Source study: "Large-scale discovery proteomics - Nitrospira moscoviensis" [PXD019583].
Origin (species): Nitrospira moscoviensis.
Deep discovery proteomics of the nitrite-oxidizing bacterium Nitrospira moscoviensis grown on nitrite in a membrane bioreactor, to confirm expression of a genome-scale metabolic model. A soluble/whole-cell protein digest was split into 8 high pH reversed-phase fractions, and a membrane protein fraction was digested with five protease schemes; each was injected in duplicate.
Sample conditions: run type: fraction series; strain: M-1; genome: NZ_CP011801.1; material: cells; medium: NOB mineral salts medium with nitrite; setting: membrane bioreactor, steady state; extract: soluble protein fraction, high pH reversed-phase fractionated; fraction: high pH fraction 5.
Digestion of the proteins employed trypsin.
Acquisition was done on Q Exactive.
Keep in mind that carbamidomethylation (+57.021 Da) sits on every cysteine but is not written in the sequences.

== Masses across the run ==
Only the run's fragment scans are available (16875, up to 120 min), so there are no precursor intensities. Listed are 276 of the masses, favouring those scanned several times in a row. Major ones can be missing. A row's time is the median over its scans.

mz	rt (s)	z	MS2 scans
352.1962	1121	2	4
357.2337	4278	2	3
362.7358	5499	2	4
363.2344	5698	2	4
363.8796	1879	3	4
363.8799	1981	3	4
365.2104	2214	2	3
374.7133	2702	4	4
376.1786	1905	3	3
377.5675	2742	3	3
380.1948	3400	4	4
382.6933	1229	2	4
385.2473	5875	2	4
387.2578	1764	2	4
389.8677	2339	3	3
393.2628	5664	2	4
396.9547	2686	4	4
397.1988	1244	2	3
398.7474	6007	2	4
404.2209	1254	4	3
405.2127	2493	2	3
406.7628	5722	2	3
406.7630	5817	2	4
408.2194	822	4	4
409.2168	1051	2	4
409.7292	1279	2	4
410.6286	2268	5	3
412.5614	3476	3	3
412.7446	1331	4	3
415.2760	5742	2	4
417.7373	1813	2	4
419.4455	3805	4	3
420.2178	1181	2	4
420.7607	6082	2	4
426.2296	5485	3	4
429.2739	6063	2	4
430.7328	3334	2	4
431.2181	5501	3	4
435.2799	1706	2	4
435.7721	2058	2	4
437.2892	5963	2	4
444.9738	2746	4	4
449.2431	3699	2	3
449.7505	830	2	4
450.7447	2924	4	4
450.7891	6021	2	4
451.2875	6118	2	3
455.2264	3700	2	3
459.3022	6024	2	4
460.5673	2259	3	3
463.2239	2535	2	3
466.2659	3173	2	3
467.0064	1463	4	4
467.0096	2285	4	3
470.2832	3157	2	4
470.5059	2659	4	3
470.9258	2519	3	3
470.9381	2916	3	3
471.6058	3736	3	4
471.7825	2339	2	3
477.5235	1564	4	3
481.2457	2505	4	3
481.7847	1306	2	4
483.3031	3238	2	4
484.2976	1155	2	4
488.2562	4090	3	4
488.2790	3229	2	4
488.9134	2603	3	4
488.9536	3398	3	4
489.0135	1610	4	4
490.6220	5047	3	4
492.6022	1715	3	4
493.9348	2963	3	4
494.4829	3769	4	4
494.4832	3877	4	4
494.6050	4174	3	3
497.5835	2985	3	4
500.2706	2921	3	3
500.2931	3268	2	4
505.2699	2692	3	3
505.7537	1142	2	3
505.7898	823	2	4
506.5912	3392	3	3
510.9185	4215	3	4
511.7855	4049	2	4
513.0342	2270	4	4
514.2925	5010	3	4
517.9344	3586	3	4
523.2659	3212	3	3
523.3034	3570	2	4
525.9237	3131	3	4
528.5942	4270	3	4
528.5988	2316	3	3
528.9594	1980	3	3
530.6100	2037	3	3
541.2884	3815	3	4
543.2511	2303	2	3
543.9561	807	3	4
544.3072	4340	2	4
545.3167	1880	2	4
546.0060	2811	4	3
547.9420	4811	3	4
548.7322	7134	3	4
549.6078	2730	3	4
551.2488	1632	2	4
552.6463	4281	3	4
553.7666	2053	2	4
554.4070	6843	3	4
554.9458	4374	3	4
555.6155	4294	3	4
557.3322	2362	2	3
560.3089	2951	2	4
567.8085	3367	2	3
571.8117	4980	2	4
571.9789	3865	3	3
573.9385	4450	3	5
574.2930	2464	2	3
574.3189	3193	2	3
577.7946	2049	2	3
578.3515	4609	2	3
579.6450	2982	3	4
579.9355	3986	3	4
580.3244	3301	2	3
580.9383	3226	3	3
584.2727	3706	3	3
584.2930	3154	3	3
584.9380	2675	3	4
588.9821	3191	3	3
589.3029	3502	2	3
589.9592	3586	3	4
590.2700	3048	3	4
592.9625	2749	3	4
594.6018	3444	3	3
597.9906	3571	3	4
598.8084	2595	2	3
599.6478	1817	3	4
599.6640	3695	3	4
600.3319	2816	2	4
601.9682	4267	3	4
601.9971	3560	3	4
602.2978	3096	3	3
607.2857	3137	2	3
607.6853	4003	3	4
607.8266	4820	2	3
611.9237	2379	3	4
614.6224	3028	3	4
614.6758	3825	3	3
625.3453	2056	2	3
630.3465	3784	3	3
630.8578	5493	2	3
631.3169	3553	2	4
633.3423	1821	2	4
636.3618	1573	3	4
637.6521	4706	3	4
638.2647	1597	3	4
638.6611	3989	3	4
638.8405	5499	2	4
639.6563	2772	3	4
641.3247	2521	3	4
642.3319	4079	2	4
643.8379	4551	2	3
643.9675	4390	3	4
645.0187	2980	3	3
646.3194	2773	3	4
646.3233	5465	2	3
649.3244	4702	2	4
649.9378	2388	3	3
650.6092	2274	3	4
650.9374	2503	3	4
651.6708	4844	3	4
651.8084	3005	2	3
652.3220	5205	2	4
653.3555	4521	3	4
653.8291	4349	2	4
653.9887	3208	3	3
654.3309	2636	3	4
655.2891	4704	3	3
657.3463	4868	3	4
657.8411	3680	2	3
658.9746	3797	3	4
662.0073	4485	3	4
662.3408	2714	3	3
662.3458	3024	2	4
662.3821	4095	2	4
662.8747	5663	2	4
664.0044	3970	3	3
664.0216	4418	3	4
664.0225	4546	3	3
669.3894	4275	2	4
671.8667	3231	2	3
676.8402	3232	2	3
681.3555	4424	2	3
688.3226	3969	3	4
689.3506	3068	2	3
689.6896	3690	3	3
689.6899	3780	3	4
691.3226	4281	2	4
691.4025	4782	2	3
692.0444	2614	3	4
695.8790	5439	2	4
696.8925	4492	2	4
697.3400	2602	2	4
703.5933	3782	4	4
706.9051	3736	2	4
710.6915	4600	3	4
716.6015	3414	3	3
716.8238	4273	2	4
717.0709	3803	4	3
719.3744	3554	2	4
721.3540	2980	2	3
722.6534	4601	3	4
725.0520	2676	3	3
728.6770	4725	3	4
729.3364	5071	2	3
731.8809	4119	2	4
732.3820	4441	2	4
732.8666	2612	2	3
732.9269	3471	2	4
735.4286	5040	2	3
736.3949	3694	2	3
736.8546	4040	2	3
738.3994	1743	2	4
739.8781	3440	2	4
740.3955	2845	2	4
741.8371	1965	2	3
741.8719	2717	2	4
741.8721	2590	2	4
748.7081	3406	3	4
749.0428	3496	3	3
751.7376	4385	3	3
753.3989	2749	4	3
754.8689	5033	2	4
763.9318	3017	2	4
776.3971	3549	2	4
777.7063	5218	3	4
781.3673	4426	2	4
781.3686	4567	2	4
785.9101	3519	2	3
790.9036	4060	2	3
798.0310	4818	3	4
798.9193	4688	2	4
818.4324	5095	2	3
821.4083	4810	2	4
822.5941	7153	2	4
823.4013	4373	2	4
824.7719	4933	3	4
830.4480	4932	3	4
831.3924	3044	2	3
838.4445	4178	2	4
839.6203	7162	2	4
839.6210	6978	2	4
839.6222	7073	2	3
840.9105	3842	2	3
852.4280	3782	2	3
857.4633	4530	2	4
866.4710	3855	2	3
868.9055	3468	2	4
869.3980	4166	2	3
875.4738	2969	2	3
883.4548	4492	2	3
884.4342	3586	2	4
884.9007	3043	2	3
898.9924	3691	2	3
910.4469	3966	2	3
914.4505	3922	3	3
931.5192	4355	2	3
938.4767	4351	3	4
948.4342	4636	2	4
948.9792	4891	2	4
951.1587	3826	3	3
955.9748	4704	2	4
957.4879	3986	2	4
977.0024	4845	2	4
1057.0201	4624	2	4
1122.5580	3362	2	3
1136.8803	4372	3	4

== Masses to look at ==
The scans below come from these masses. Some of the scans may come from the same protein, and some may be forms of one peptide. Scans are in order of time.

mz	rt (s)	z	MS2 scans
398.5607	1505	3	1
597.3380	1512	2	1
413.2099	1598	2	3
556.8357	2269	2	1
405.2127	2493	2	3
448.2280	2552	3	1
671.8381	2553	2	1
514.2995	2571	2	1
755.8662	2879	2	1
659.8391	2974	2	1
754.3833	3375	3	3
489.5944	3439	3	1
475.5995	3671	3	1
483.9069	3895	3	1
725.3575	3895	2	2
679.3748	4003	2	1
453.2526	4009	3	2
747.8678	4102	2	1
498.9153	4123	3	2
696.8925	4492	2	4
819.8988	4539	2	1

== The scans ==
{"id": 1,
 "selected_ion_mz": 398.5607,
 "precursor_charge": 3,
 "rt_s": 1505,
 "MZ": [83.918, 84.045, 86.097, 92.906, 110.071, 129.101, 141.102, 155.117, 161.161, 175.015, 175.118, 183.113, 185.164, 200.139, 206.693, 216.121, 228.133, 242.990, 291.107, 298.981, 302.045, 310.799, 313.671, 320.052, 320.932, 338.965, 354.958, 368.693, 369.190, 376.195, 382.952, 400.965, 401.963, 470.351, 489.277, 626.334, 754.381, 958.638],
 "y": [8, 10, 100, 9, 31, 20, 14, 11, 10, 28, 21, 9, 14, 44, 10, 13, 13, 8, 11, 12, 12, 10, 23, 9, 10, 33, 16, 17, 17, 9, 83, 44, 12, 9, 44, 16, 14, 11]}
Candidate sequences:
1) NILVQHGVTGR | 0.99
From: site-specific DNA-methyltransferase (adenine-specific) (NITMOv2_1966, A0A0K2GBQ7)
Identified fragments: immonium Q-NH3 = 84.05; immonium L/I = 86.10; immonium H = 110.07; y1+ = 175.12; a2+ = 200.14; b2+ = 228.13; y6++ = 313.67; y7-H2O++ = 368.69; y7-NH3++ = 369.19; y5+ = 489.28; y6+ = 626.33

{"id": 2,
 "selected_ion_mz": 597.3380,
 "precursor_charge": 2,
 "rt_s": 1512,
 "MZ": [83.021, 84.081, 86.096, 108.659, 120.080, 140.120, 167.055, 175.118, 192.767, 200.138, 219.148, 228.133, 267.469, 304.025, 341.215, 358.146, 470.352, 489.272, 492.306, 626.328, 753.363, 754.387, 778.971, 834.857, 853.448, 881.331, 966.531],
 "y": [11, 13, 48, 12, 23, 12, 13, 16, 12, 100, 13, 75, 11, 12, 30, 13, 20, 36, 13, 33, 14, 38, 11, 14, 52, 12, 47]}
Same neutral mass as scan 1, at another charge and at about the same time. The peaks in common include scan 1's b2+, y1+, y5+ and y6+.
Candidate sequences:
1) NILVQHGVTGR | 0.99
From: site-specific DNA-methyltransferase (adenine-specific) (NITMOv2_1966, A0A0K2GBQ7)
Identified fragments: immonium L/I = 86.10; y1+ = 175.12; a2+ = 200.14; b2+ = 228.13; b3+ = 341.22; y5+ = 489.27; y6+ = 626.33; y7+ = 754.39; y8+ = 853.45; y9+ = 966.53

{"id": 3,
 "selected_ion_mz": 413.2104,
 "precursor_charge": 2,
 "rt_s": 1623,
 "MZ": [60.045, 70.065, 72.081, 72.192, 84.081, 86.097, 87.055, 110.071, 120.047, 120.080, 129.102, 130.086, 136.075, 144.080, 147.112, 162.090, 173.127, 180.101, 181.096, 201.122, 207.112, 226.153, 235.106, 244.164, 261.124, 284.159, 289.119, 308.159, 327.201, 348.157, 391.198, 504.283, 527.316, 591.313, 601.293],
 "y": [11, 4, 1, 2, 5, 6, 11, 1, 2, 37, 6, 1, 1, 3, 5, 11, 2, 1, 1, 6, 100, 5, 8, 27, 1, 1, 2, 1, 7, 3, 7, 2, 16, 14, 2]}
Candidate sequences:
1) SFSIM(ox)PK | 0.99
From: Putative Thiosulfate sulfurtransferase GlpE (NITMOv2_4164, A0A0K2GI61)
Identified fragments: a1+ = 60.05; immonium P = 70.07; immonium K-NH3 = 84.08; immonium L/I = 86.10; immonium F = 120.08; y1-H2O+ = 129.10; y1-NH3+ = 130.09; y1+ = 147.11; SI-CO internal = 173.13; SI internal = 201.12; a2+ = 207.11; y2-H2O+ = 226.15; b2+ = 235.11; y2+ = 244.16; IM(ox) internal = 261.12; y3-CH4SO+ = 327.20; SIM(ox) internal = 348.16; y3+ = 391.20; y4+ = 504.28; y5-CH4SO+ = 527.32; y5+ = 591.31

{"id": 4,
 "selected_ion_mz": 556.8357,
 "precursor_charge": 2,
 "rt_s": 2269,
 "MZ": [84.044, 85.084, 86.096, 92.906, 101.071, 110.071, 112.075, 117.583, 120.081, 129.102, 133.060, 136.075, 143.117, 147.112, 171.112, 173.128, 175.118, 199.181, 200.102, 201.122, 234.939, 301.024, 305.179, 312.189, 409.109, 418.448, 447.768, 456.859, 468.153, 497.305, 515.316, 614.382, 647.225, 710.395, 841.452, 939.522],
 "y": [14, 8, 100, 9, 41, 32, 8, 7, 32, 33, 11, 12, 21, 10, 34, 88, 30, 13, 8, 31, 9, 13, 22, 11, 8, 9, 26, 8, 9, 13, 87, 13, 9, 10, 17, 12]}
Candidate sequences:
1) TVQAVVPLTGK | 0.99
From: TFIIS N-terminal domain-containing protein (NITMOv2_1136, A0A0K2GAD6)
Identified fragments: immonium Q-NH3 = 84.04; immonium L/I = 86.10; immonium Q = 101.07; y1-H2O+ = 129.10; AV-CO internal = 143.12; y1+ = 147.11; AV internal = 171.11; a2+ = 173.13; QA internal = 200.10; b2+ = 201.12; y3+ = 305.18; PLT internal = 312.19; y9-H2O++ = 447.77; y5-H2O+ = 497.31; y5+ = 515.32; y6+ = 614.38

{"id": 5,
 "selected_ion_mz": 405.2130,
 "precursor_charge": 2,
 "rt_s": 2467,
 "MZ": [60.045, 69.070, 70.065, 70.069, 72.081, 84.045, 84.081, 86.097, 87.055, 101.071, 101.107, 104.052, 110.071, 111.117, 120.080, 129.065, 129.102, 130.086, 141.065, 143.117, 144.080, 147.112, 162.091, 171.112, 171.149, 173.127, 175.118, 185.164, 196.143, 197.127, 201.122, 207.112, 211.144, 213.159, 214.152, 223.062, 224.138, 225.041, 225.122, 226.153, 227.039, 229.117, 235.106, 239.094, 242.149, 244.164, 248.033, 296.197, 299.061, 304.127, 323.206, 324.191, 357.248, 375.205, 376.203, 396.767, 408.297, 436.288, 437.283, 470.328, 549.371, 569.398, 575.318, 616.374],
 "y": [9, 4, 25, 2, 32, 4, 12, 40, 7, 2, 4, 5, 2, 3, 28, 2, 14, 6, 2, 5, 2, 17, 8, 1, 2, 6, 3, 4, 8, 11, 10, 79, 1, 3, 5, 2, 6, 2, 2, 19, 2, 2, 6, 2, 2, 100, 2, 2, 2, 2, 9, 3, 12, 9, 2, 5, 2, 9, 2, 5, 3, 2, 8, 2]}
Compared with scan 3, this peptide measures about 15.99 Da lighter. Recurring here: scan 3's b2+, y1+ and y2+. Shifted by that mass: that scan's y3+ to 375.21, y5+ to 575.32.
Candidate sequences:
1) SFSIMPK | 0.95
From: Putative Thiosulfate sulfurtransferase GlpE (NITMOv2_4164, A0A0K2GI61)
Identified fragments: a1+ = 60.05; immonium P = 70.07; immonium K-NH3 = 84.08; immonium L/I = 86.10; immonium K = 101.11; immonium M = 104.05; immonium F = 120.08; y1-H2O+ = 129.10; y1-NH3+ = 130.09; y1+ = 147.11; SI-CO internal = 173.13; SI internal = 201.12; a2+ = 207.11; y2-H2O+ = 226.15; b2+ = 235.11; y2+ = 244.16; b3-H2O+ = 304.13; y3+ = 375.21; y5+ = 575.32

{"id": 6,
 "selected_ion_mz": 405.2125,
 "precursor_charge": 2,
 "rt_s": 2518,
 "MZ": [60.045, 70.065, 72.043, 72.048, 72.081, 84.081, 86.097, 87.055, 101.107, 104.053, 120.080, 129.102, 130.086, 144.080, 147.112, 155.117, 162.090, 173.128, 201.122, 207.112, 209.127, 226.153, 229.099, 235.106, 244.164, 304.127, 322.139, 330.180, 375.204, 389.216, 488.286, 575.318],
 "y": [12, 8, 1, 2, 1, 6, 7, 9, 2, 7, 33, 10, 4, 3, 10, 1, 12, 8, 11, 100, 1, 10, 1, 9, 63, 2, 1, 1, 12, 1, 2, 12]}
Same precursor as scan 5. Recurring here: scan 5's b2+, y1+, y2+, y3+ and y5+.
Candidate sequences:
1) SFSIMPK | 0.99
From: Putative Thiosulfate sulfurtransferase GlpE (NITMOv2_4164, A0A0K2GI61)
Identified fragments: a1+ = 60.05; immonium P = 70.07; immonium K-NH3 = 84.08; immonium L/I = 86.10; immonium K = 101.11; immonium M = 104.05; immonium F = 120.08; y1-H2O+ = 129.10; y1-NH3+ = 130.09; y1+ = 147.11; SI-CO internal = 173.13; SI internal = 201.12; a2+ = 207.11; y2-H2O+ = 226.15; MP internal = 229.10; b2+ = 235.11; y2+ = 244.16; b3-H2O+ = 304.13; b3+ = 322.14; y3+ = 375.20; y4+ = 488.29; y5+ = 575.32

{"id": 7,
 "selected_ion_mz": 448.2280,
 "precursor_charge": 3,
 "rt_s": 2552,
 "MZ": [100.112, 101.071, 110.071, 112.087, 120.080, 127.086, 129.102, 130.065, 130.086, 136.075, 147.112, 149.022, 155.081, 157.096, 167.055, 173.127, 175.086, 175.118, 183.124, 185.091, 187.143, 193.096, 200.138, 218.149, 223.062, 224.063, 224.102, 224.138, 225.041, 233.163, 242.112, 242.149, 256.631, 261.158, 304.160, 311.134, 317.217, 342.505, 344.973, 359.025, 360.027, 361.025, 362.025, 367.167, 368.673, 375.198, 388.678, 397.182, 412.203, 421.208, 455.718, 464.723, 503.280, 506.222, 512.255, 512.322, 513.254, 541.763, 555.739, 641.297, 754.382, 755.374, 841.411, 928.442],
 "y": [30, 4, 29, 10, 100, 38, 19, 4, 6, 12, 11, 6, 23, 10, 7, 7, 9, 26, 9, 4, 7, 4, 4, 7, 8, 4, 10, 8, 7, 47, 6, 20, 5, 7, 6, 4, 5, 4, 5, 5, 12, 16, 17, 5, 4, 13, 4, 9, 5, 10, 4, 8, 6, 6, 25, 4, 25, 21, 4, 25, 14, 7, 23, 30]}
Candidate sequences:
1) LFGPSSLEHAER | 0.99
From: Putative Proline iminopeptidase (NITMOv2_3217, A0A0K2GFI6)
Identified fragments: immonium H = 110.07; immonium R-NH3 = 112.09; immonium F = 120.08; GP-CO internal = 127.09; GP internal = 155.08; PS-CO internal = 157.10; y1+ = 175.12; PS internal = 185.09; GPS-H2O internal = 224.10; a2+ = 233.16; GPS internal = 242.11; y4++ = 256.63; b2+ = 261.16; y2+ = 304.16; y9+++ = 342.51; y3+ = 375.20; y7-H2O++ = 412.20; y7++ = 421.21; y8-H2O++ = 455.72; y8++ = 464.72; y4+ = 512.26; y9++ = 513.25; y10++ = 541.76; y5+ = 641.30; y6+ = 754.38; y7+ = 841.41; y8+ = 928.44

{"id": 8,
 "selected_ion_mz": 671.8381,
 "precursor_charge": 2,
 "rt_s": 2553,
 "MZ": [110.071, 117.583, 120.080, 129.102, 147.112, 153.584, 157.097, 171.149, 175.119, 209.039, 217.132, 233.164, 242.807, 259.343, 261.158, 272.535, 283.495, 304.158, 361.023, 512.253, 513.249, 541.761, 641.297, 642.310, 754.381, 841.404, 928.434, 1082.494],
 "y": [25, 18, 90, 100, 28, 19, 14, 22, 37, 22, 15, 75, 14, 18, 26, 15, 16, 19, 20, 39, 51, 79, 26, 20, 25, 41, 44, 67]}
Same neutral mass as scan 7, in a different charge state and at about the same time. Recurring here: scan 7's y2+, y4+, y5+, y6+, y7+, y8+, y9++ and y10++.
Candidate sequences:
1) LFGPSSLEHAER | 0.99
From: Putative Proline iminopeptidase (NITMOv2_3217, A0A0K2GFI6)
Identified fragments: immonium H = 110.07; immonium F = 120.08; y1+ = 175.12; a2+ = 233.16; b2+ = 261.16; y2+ = 304.16; y4+ = 512.25; y9++ = 513.25; y10++ = 541.76; y5+ = 641.30; y6+ = 754.38; y7+ = 841.40; y8+ = 928.43; y10+ = 1082.49

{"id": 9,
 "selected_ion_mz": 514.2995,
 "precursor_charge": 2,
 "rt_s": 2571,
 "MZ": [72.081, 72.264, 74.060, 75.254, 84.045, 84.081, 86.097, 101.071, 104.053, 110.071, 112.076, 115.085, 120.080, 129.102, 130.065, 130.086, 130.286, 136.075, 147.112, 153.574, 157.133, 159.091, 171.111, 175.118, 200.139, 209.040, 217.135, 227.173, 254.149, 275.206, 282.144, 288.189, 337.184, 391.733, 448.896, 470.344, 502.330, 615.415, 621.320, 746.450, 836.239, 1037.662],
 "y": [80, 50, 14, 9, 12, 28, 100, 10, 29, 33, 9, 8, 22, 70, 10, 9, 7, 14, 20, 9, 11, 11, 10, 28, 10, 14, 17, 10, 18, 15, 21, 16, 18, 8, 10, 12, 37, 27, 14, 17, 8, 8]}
Candidate sequences:
1) (pyro)-QAVMLGGIKK | 0.99
From: UDP-2,3-diacylglucosamine pyrophosphatase (NITMOv2_3535, A0A0K2GH48)
Identified fragments: immonium V = 72.08; a1+ = 84.05; immonium K-NH3 = 84.08; immonium L/I = 86.10; immonium Q = 101.07; immonium M = 104.05; y1-H2O+ = 129.10; y1-NH3+ = 130.09; y1+ = 147.11; AV internal = 171.11; a3+ = 254.15; y2+ = 275.21; b3+ = 282.14; y5+ = 502.33; y6+ = 615.42; y7+ = 746.45

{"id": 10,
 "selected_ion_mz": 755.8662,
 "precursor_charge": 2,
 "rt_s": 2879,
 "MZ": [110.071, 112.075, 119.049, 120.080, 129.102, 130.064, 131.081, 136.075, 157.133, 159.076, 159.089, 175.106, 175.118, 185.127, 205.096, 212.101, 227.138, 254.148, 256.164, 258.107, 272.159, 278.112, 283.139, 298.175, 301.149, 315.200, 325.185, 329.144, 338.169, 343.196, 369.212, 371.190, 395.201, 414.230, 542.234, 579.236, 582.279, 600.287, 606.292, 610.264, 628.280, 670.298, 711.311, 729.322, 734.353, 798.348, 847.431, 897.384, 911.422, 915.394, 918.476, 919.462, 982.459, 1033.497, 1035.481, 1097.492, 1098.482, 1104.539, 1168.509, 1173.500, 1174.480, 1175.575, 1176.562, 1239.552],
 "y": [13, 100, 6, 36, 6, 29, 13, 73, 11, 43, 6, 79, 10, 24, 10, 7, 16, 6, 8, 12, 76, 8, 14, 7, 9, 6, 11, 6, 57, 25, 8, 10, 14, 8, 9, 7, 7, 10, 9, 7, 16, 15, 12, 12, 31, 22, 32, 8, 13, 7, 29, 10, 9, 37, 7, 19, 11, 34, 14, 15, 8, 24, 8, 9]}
Candidate sequences:
1) SALAADALQQM(ox)GYR | 0.99
From: Rhodanese-like protein (NITMOv2_1688, A0A0K2GAY3)
Identified fragments: a2+ = 131.08; immonium Y = 136.08; b2+ = 159.08; y1+ = 175.12; b3-H2O+ = 254.15; ALA internal = 256.16; AAD internal = 258.11; b3+ = 272.16; a4+ = 315.20; b4-H2O+ = 325.19; AADA internal = 329.14; b4+ = 343.20; LAAD internal = 371.19; y3+ = 395.20; b5+ = 414.23; y4+ = 542.23; b7-H2O+ = 582.28; b7+ = 600.29; y5-CH4SO+ = 606.29; y5+ = 670.30; y6-CH4SO+ = 734.35; y6+ = 798.35; y7-CH4SO+ = 847.43; y7+ = 911.42; y8-CH4SO+ = 918.48; y8+ = 982.46; y9-CH4SO+ = 1033.50; y9+ = 1097.49; y10-CH4SO+ = 1104.54; y10+ = 1168.51; y11-CH4SO+ = 1175.58; y11+ = 1239.55

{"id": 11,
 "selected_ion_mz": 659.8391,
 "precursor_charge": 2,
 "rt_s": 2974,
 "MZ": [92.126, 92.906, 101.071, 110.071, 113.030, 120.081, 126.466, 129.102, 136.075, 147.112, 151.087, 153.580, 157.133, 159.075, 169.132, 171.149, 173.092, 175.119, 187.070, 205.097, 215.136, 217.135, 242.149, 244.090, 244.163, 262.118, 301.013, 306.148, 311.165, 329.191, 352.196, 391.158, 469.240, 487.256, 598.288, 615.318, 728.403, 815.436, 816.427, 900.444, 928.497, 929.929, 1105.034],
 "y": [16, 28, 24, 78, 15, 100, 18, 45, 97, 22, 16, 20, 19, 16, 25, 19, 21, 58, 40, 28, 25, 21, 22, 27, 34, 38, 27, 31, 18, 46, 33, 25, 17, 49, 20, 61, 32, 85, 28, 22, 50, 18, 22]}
Candidate sequences:
1) FGGELSIQGTPGR | 0.99
From: Nitrogen regulation protein B (NITMOv2_3971, A0A0K2GHC1)
Identified fragments: immonium Q = 101.07; immonium F = 120.08; y1+ = 175.12; b2+ = 205.10; GGE internal = 244.09; b3+ = 262.12; y3+ = 329.19; b4+ = 391.16; y5+ = 487.26; y6-NH3+ = 598.29; y6+ = 615.32; y7+ = 728.40; y8+ = 815.44

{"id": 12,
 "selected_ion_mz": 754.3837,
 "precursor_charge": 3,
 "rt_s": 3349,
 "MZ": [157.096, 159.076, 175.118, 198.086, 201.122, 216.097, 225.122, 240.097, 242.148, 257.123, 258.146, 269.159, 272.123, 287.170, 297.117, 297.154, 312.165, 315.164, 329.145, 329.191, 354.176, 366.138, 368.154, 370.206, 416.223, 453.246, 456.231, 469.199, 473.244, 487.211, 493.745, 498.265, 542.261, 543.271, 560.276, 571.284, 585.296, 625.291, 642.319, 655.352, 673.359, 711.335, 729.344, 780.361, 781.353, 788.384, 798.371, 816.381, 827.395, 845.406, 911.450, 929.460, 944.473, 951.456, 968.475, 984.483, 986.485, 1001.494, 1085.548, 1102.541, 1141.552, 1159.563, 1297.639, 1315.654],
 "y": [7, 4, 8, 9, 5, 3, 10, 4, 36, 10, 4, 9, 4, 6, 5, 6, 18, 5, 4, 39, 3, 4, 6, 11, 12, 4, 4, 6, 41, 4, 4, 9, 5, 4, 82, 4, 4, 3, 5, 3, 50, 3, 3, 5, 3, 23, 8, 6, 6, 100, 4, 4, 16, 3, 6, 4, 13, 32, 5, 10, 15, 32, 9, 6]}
Candidate sequences:
1) LQQGSQLM(ox)ILNATERCVQR | 0.60
2) other | 0.40
From: Lipoprotein (NITMOv2_2123, A0A0K2GC59), if the peptide is right
Identified fragments: y1+ = 175.12; b2-NH3+ = 225.12; b2+ = 242.15; b3+ = 370.21; b6-NH3+ = 625.29; b6+ = 642.32; y8-H2O+ = 1001.49

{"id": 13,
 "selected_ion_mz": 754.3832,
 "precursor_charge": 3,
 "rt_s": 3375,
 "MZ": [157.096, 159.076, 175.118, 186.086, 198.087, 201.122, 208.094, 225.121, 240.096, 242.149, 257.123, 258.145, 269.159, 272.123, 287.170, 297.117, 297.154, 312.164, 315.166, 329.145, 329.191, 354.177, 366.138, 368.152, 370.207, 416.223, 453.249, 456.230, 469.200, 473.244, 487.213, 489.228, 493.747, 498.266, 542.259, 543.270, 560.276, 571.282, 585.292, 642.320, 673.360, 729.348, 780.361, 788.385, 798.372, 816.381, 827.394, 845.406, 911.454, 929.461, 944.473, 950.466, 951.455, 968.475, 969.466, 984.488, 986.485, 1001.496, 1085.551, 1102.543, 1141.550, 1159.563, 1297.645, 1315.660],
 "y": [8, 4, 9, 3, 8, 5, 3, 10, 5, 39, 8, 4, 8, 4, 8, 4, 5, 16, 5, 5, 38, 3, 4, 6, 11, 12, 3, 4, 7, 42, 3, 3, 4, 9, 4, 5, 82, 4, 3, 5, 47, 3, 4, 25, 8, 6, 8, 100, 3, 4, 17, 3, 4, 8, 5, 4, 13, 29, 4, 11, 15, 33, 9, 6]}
Candidate sequences:
1) LQQGSQLM(ox)ILNATERCVQR | 0.60
2) other | 0.40
From: Lipoprotein (NITMOv2_2123, A0A0K2GC59), if the peptide is right
Identified fragments: y1+ = 175.12; b2-NH3+ = 225.12; b2+ = 242.15; b3+ = 370.21; b6+ = 642.32; y8-H2O+ = 1001.50

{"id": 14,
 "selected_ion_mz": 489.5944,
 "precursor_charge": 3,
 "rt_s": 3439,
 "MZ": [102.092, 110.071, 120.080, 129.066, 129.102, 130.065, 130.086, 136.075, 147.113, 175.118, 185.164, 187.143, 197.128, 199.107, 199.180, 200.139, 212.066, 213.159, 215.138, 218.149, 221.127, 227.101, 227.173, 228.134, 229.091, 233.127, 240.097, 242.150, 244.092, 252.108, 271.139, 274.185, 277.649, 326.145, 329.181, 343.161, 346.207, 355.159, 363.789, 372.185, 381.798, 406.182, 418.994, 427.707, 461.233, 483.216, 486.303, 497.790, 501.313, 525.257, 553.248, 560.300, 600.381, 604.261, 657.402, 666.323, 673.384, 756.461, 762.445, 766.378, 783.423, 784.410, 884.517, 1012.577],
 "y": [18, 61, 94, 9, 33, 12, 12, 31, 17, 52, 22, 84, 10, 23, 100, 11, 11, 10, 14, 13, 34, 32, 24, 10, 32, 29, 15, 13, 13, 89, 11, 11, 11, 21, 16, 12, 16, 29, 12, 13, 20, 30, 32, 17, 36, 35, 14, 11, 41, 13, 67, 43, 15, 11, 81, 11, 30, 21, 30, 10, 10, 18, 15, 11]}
Candidate sequences:
1) HNPGFLQLVDQAK | 0.99
From: Rhodanese-like protein (NITMOv2_1688, A0A0K2GAY3)
Identified fragments: immonium H = 110.07; immonium F = 120.08; y1-H2O+ = 129.10; y1-NH3+ = 130.09; y1+ = 147.11; y2-H2O+ = 200.14; y2+ = 218.15; b2+ = 252.11; y3-NH3+ = 329.18; VDQ internal = 343.16; y3+ = 346.21; b4+ = 406.18; y4+ = 461.23; a5+ = 525.26; b5+ = 553.25; y5+ = 560.30; y6+ = 673.38; y7-H2O+ = 783.42; y7-NH3+ = 784.41

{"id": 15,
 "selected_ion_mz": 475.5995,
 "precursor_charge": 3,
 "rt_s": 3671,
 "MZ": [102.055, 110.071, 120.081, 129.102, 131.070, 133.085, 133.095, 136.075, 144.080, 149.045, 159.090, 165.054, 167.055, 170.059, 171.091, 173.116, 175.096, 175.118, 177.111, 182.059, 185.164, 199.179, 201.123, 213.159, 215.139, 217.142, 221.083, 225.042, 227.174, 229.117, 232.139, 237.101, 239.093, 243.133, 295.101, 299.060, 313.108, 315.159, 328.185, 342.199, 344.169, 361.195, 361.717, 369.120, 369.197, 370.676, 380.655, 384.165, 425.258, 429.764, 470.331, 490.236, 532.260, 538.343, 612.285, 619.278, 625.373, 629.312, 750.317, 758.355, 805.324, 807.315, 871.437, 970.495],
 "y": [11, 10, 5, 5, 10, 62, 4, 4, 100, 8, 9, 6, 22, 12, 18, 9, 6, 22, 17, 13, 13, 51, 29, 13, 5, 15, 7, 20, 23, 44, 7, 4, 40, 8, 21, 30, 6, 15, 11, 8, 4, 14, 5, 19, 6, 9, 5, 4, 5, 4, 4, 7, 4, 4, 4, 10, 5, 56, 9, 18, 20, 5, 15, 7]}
Candidate sequences:
1) LLVEVLEPYHGR | 0.99
From: site-specific DNA-methyltransferase (adenine-specific) (NITMOv2_1459, A0A0K2GA90)
Identified fragments: immonium E = 102.06; immonium H = 110.07; immonium Y = 136.08; y1+ = 175.12; a2+ = 199.18; b2+ = 227.17; y2+ = 232.14; y5++ = 315.16; VEV internal = 328.19; LVE internal = 342.20; y3+ = 369.20; y6-H2O++ = 370.68; y4+ = 532.26; y5-NH3+ = 612.29; y5+ = 629.31; y6+ = 758.36; y7+ = 871.44

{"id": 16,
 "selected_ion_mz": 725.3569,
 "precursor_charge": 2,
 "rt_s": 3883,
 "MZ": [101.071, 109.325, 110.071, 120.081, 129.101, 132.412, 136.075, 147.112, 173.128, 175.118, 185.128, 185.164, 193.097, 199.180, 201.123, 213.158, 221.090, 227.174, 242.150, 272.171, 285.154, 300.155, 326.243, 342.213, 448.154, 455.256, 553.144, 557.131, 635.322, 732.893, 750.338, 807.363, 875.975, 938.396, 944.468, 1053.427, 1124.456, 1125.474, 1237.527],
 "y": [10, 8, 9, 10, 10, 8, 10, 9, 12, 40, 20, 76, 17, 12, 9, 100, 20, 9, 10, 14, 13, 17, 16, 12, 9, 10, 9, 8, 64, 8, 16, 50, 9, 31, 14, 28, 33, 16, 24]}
Candidate sequences:
1) VLLADMGDGGAQFR | 0.99
From: STAS domain-containing protein (NITMOv2_0023, A0A0K2G7B0)
Identified fragments: immonium Q = 101.07; immonium F = 120.08; y1+ = 175.12; LA internal = 185.13; a2+ = 185.16; LL-CO internal = 199.18; b2+ = 213.16; LL internal = 227.17; LAD internal = 300.16; b3+ = 326.24; y6+ = 635.32; y7+ = 750.34; y8+ = 807.36; y9+ = 938.40; y10+ = 1053.43; y11+ = 1124.46

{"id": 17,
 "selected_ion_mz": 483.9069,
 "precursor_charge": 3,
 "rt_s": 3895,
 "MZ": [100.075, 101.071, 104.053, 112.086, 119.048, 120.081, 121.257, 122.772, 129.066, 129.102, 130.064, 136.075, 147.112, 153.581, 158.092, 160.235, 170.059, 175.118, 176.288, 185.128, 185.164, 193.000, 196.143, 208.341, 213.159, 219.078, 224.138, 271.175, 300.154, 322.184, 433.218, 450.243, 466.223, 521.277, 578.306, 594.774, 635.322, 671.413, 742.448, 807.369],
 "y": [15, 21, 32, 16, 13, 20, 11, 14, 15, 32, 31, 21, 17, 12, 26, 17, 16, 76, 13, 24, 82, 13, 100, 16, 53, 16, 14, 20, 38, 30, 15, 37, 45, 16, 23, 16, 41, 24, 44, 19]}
The same neutral mass as scan 16, at another charge and at about the same time. Shared peaks include scan 16's b2+, y1+, y6+ and y8+.
Candidate sequences:
1) VLLADMGDGGAQFR | 0.99
From: STAS domain-containing protein (NITMOv2_0023, A0A0K2G7B0)
Identified fragments: immonium Q = 101.07; immonium M = 104.05; immonium R-NH3 = 112.09; immonium F = 120.08; GA internal = 129.07; y1-NH3+ = 158.09; y1+ = 175.12; LA internal = 185.13; a2+ = 185.16; b2+ = 213.16; LAD internal = 300.15; y2+ = 322.18; y3-NH3+ = 433.22; y3+ = 450.24; y4+ = 521.28; y5+ = 578.31; y6+ = 635.32; y8+ = 807.37

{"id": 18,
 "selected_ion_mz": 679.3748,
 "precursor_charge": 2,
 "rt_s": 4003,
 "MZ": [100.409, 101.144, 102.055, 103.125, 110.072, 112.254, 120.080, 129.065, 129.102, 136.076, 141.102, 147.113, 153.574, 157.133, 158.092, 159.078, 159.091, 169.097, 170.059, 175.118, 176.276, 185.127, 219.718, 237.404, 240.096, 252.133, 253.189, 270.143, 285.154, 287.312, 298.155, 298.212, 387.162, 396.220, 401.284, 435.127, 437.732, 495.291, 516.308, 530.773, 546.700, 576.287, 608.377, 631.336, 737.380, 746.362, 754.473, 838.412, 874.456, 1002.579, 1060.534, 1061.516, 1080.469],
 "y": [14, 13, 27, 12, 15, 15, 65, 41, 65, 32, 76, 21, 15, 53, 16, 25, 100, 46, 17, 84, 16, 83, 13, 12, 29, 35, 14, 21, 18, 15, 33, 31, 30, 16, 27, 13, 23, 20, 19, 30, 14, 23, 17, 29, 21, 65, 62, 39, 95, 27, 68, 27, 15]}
Candidate sequences:
1) LALWKDDDILR | 0.99
From: UDP-2,3-diacylglucosamine pyrophosphatase (NITMOv2_3535, A0A0K2GH48)
Identified fragments: a2+ = 157.13; y1-NH3+ = 158.09; immonium W = 159.09; y1+ = 175.12; b2+ = 185.13; b3+ = 298.21; y3+ = 401.28; y7++ = 437.73; y4+ = 516.31; y8++ = 530.77; y5+ = 631.34; y6+ = 746.36; y7+ = 874.46; y8+ = 1060.53

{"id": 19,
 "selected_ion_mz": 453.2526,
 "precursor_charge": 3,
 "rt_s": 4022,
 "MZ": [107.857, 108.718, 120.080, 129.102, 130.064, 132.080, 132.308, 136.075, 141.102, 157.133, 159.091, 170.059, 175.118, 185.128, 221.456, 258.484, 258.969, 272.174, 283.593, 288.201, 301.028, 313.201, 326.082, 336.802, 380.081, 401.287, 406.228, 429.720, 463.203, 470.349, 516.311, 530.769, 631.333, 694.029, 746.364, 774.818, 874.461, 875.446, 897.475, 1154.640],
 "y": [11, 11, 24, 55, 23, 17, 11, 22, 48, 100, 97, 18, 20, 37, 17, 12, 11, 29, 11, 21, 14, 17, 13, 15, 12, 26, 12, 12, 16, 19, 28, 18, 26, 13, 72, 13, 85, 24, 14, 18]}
Same neutral mass as scan 18, at another charge and at about the same time. Recurring here: that scan's b2+, y1+, y3+, y4+, y5+, y6+, y7+ and y8++.
Candidate sequences:
1) LALWKDDDILR | 0.99
From: UDP-2,3-diacylglucosamine pyrophosphatase (NITMOv2_3535, A0A0K2GH48)
Identified fragments: a2+ = 157.13; immonium W = 159.09; y1+ = 175.12; b2+ = 185.13; y2+ = 288.20; y3+ = 401.29; y4+ = 516.31; y8++ = 530.77; y5+ = 631.33; y6+ = 746.36; y7+ = 874.46

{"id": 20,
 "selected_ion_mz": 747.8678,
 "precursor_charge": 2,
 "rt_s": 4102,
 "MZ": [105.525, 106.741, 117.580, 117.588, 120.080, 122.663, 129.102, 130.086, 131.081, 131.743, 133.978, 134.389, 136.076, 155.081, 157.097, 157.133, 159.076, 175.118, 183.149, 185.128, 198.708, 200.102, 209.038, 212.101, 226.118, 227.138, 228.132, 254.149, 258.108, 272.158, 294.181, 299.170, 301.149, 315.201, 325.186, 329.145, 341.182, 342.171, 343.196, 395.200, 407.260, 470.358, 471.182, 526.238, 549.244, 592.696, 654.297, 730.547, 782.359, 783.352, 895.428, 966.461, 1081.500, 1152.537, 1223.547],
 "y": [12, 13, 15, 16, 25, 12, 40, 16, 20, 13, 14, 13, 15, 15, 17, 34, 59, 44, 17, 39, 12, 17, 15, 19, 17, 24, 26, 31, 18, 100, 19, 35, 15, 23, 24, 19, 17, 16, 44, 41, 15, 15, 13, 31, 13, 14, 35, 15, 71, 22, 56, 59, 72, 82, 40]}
Against scan 10, the neutral mass is about 16.00 Da lighter. Recurring here: that scan's b2+, b3+, b4+, y1+ and y3+. Shifted by that mass: that scan's y4+ to 526.24, y5+ to 654.30, y6+ to 782.36, y9+ to 1081.50, y10+ to 1152.54.
Candidate sequences:
1) SALAADALQQMGYR | 0.99
From: Rhodanese-like protein (NITMOv2_1688, A0A0K2GAY3)
Identified fragments: a2+ = 131.08; immonium Y = 136.08; AL-CO internal = 157.13; b2+ = 159.08; y1+ = 175.12; AL internal = 185.13; b3-H2O+ = 254.15; AAD internal = 258.11; b3+ = 272.16; a4+ = 315.20; b4-H2O+ = 325.19; AADA internal = 329.15; b4+ = 343.20; y3+ = 395.20; y4+ = 526.24; y5+ = 654.30; y6+ = 782.36; y9+ = 1081.50; y10+ = 1152.54

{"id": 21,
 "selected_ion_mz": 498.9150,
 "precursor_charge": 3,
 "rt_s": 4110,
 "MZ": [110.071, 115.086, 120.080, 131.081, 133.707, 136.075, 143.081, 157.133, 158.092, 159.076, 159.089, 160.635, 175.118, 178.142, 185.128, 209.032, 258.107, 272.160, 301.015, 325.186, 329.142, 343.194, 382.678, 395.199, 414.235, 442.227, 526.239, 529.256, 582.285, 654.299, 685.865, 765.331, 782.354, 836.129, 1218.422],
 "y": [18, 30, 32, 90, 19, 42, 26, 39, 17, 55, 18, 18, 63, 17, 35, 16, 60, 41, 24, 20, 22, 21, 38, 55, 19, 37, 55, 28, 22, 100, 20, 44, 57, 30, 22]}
Same neutral mass as scan 20, at another charge and at about the same time. Shared peaks include that scan's b2+, b3+, b4+, y1+, y3+, y4+, y5+ and y6+.
Candidate sequences:
1) SALAADALQQMGYR | 0.99
From: Rhodanese-like protein (NITMOv2_1688, A0A0K2GAY3)
Identified fragments: AA-CO internal = 115.09; a2+ = 131.08; immonium Y = 136.08; AA internal = 143.08; AL-CO internal = 157.13; y1-NH3+ = 158.09; b2+ = 159.08; y1+ = 175.12; AL internal = 185.13; AAD internal = 258.11; b3+ = 272.16; b4-H2O+ = 325.19; AADA internal = 329.14; b4+ = 343.19; y3+ = 395.20; b5+ = 414.24; y4+ = 526.24; b6+ = 529.26; b7-H2O+ = 582.29; y5+ = 654.30; y6-NH3+ = 765.33; y6+ = 782.35

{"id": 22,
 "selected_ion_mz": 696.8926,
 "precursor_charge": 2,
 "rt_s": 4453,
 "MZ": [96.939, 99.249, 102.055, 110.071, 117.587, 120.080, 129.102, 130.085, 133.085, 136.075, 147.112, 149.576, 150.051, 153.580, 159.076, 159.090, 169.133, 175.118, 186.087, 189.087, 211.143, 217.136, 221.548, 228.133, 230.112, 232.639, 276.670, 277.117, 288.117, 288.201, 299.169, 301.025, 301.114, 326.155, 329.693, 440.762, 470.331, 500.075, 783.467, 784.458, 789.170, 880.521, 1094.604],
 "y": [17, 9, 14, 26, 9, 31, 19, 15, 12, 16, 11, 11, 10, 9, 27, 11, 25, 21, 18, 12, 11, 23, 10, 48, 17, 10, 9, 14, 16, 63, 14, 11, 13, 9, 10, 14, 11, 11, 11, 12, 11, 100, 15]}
Candidate sequences:
1) LNADVPPLVADLR | 0.99
From: DUF948 domain-containing protein (NITMOv2_3431, A0A0K2GFT8)
Identified fragments: y1+ = 175.12; b2+ = 228.13; y2+ = 288.20; b3+ = 299.17; NAD internal = 301.11; y8++ = 440.76; y7+ = 783.47; y8+ = 880.52

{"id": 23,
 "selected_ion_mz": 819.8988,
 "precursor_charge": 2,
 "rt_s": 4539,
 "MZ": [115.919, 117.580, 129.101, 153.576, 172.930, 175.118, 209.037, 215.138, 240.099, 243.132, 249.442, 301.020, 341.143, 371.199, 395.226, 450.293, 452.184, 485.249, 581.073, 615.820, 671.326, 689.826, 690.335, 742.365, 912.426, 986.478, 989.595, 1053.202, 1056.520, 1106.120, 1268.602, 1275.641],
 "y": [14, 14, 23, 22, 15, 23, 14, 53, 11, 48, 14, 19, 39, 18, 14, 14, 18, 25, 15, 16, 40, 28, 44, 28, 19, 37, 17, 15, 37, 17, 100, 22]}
Candidate sequences:
1) IEQPDQSVAWFYR | 0.99
From: Sigma subunit DNA-directed RNA polymerase (NITMOv2_1927, A0A0K2GBK0)
Identified fragments: y1+ = 175.12; a2+ = 215.14; b2+ = 243.13; QPD internal = 341.14; y3+ = 485.25; y4+ = 671.33; y11-H2O++ = 689.83; y5+ = 742.37; y8+ = 1056.52; y10+ = 1268.60

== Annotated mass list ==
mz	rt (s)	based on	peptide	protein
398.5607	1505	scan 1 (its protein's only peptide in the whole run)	NILVQHGVTGR	site-specific DNA-methyltransferase (adenine-specific) (A0A0K2GBQ7) (rests on one peptide)
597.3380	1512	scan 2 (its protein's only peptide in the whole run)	NILVQHGVTGR	site-specific DNA-methyltransferase (adenine-specific) (A0A0K2GBQ7) (rests on one peptide)
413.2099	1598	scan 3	SFSIM(ox)PK	Putative Thiosulfate sulfurtransferase GlpE (A0A0K2GI61)
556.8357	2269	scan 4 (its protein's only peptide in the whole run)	TVQAVVPLTGK	TFIIS N-terminal domain-containing protein (A0A0K2GAD6) (rests on one peptide)
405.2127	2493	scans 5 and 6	SFSIMPK	Putative Thiosulfate sulfurtransferase GlpE (A0A0K2GI61)
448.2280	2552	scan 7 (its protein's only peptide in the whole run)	LFGPSSLEHAER	Putative Proline iminopeptidase (A0A0K2GFI6) (rests on one peptide)
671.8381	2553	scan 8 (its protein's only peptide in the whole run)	LFGPSSLEHAER	Putative Proline iminopeptidase (A0A0K2GFI6) (rests on one peptide)
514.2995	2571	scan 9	(pyro)-QAVMLGGIKK	UDP-2,3-diacylglucosamine pyrophosphatase (A0A0K2GH48)
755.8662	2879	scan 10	SALAADALQQM(ox)GYR	Rhodanese-like protein (A0A0K2GAY3)
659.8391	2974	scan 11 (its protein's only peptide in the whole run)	FGGELSIQGTPGR	Nitrogen regulation protein B (A0A0K2GHC1) (rests on one peptide)
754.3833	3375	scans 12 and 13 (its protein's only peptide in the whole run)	LQQGSQLM(ox)ILNATERCVQR (uncertain)	Lipoprotein (A0A0K2GC59), if the peptide is right (rests on one peptide)
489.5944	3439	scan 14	HNPGFLQLVDQAK	Rhodanese-like protein (A0A0K2GAY3)
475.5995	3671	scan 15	LLVEVLEPYHGR	site-specific DNA-methyltransferase (adenine-specific) (A0A0K2GA90)
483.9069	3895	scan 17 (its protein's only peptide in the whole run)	VLLADMGDGGAQFR	STAS domain-containing protein (A0A0K2G7B0) (rests on one peptide)
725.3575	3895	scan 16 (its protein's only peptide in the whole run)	VLLADMGDGGAQFR	STAS domain-containing protein (A0A0K2G7B0) (rests on one peptide)
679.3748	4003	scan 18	LALWKDDDILR	UDP-2,3-diacylglucosamine pyrophosphatase (A0A0K2GH48)
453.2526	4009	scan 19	LALWKDDDILR	UDP-2,3-diacylglucosamine pyrophosphatase (A0A0K2GH48)
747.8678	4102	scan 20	SALAADALQQMGYR	Rhodanese-like protein (A0A0K2GAY3)
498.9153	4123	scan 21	SALAADALQQMGYR	Rhodanese-like protein (A0A0K2GAY3)
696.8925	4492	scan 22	LNADVPPLVADLR	DUF948 domain-containing protein (A0A0K2GFT8)
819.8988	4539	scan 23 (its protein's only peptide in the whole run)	IEQPDQSVAWFYR	Sigma subunit DNA-directed RNA polymerase (A0A0K2GBK0) (rests on one peptide)

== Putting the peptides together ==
- Scans 9, 18 and 19: 2 peptides of UDP-2,3-diacylglucosamine pyrophosphatase (NITMOv2_3535, A0A0K2GH48). These scans cover residues 77-86 and 106-116 of its 280 residues.
- Scans 10, 14, 20 and 21: 2 peptides of Rhodanese-like protein (NITMOv2_1688, A0A0K2GAY3). These scans cover residues 3-15 and 88-101 of its 121 residues.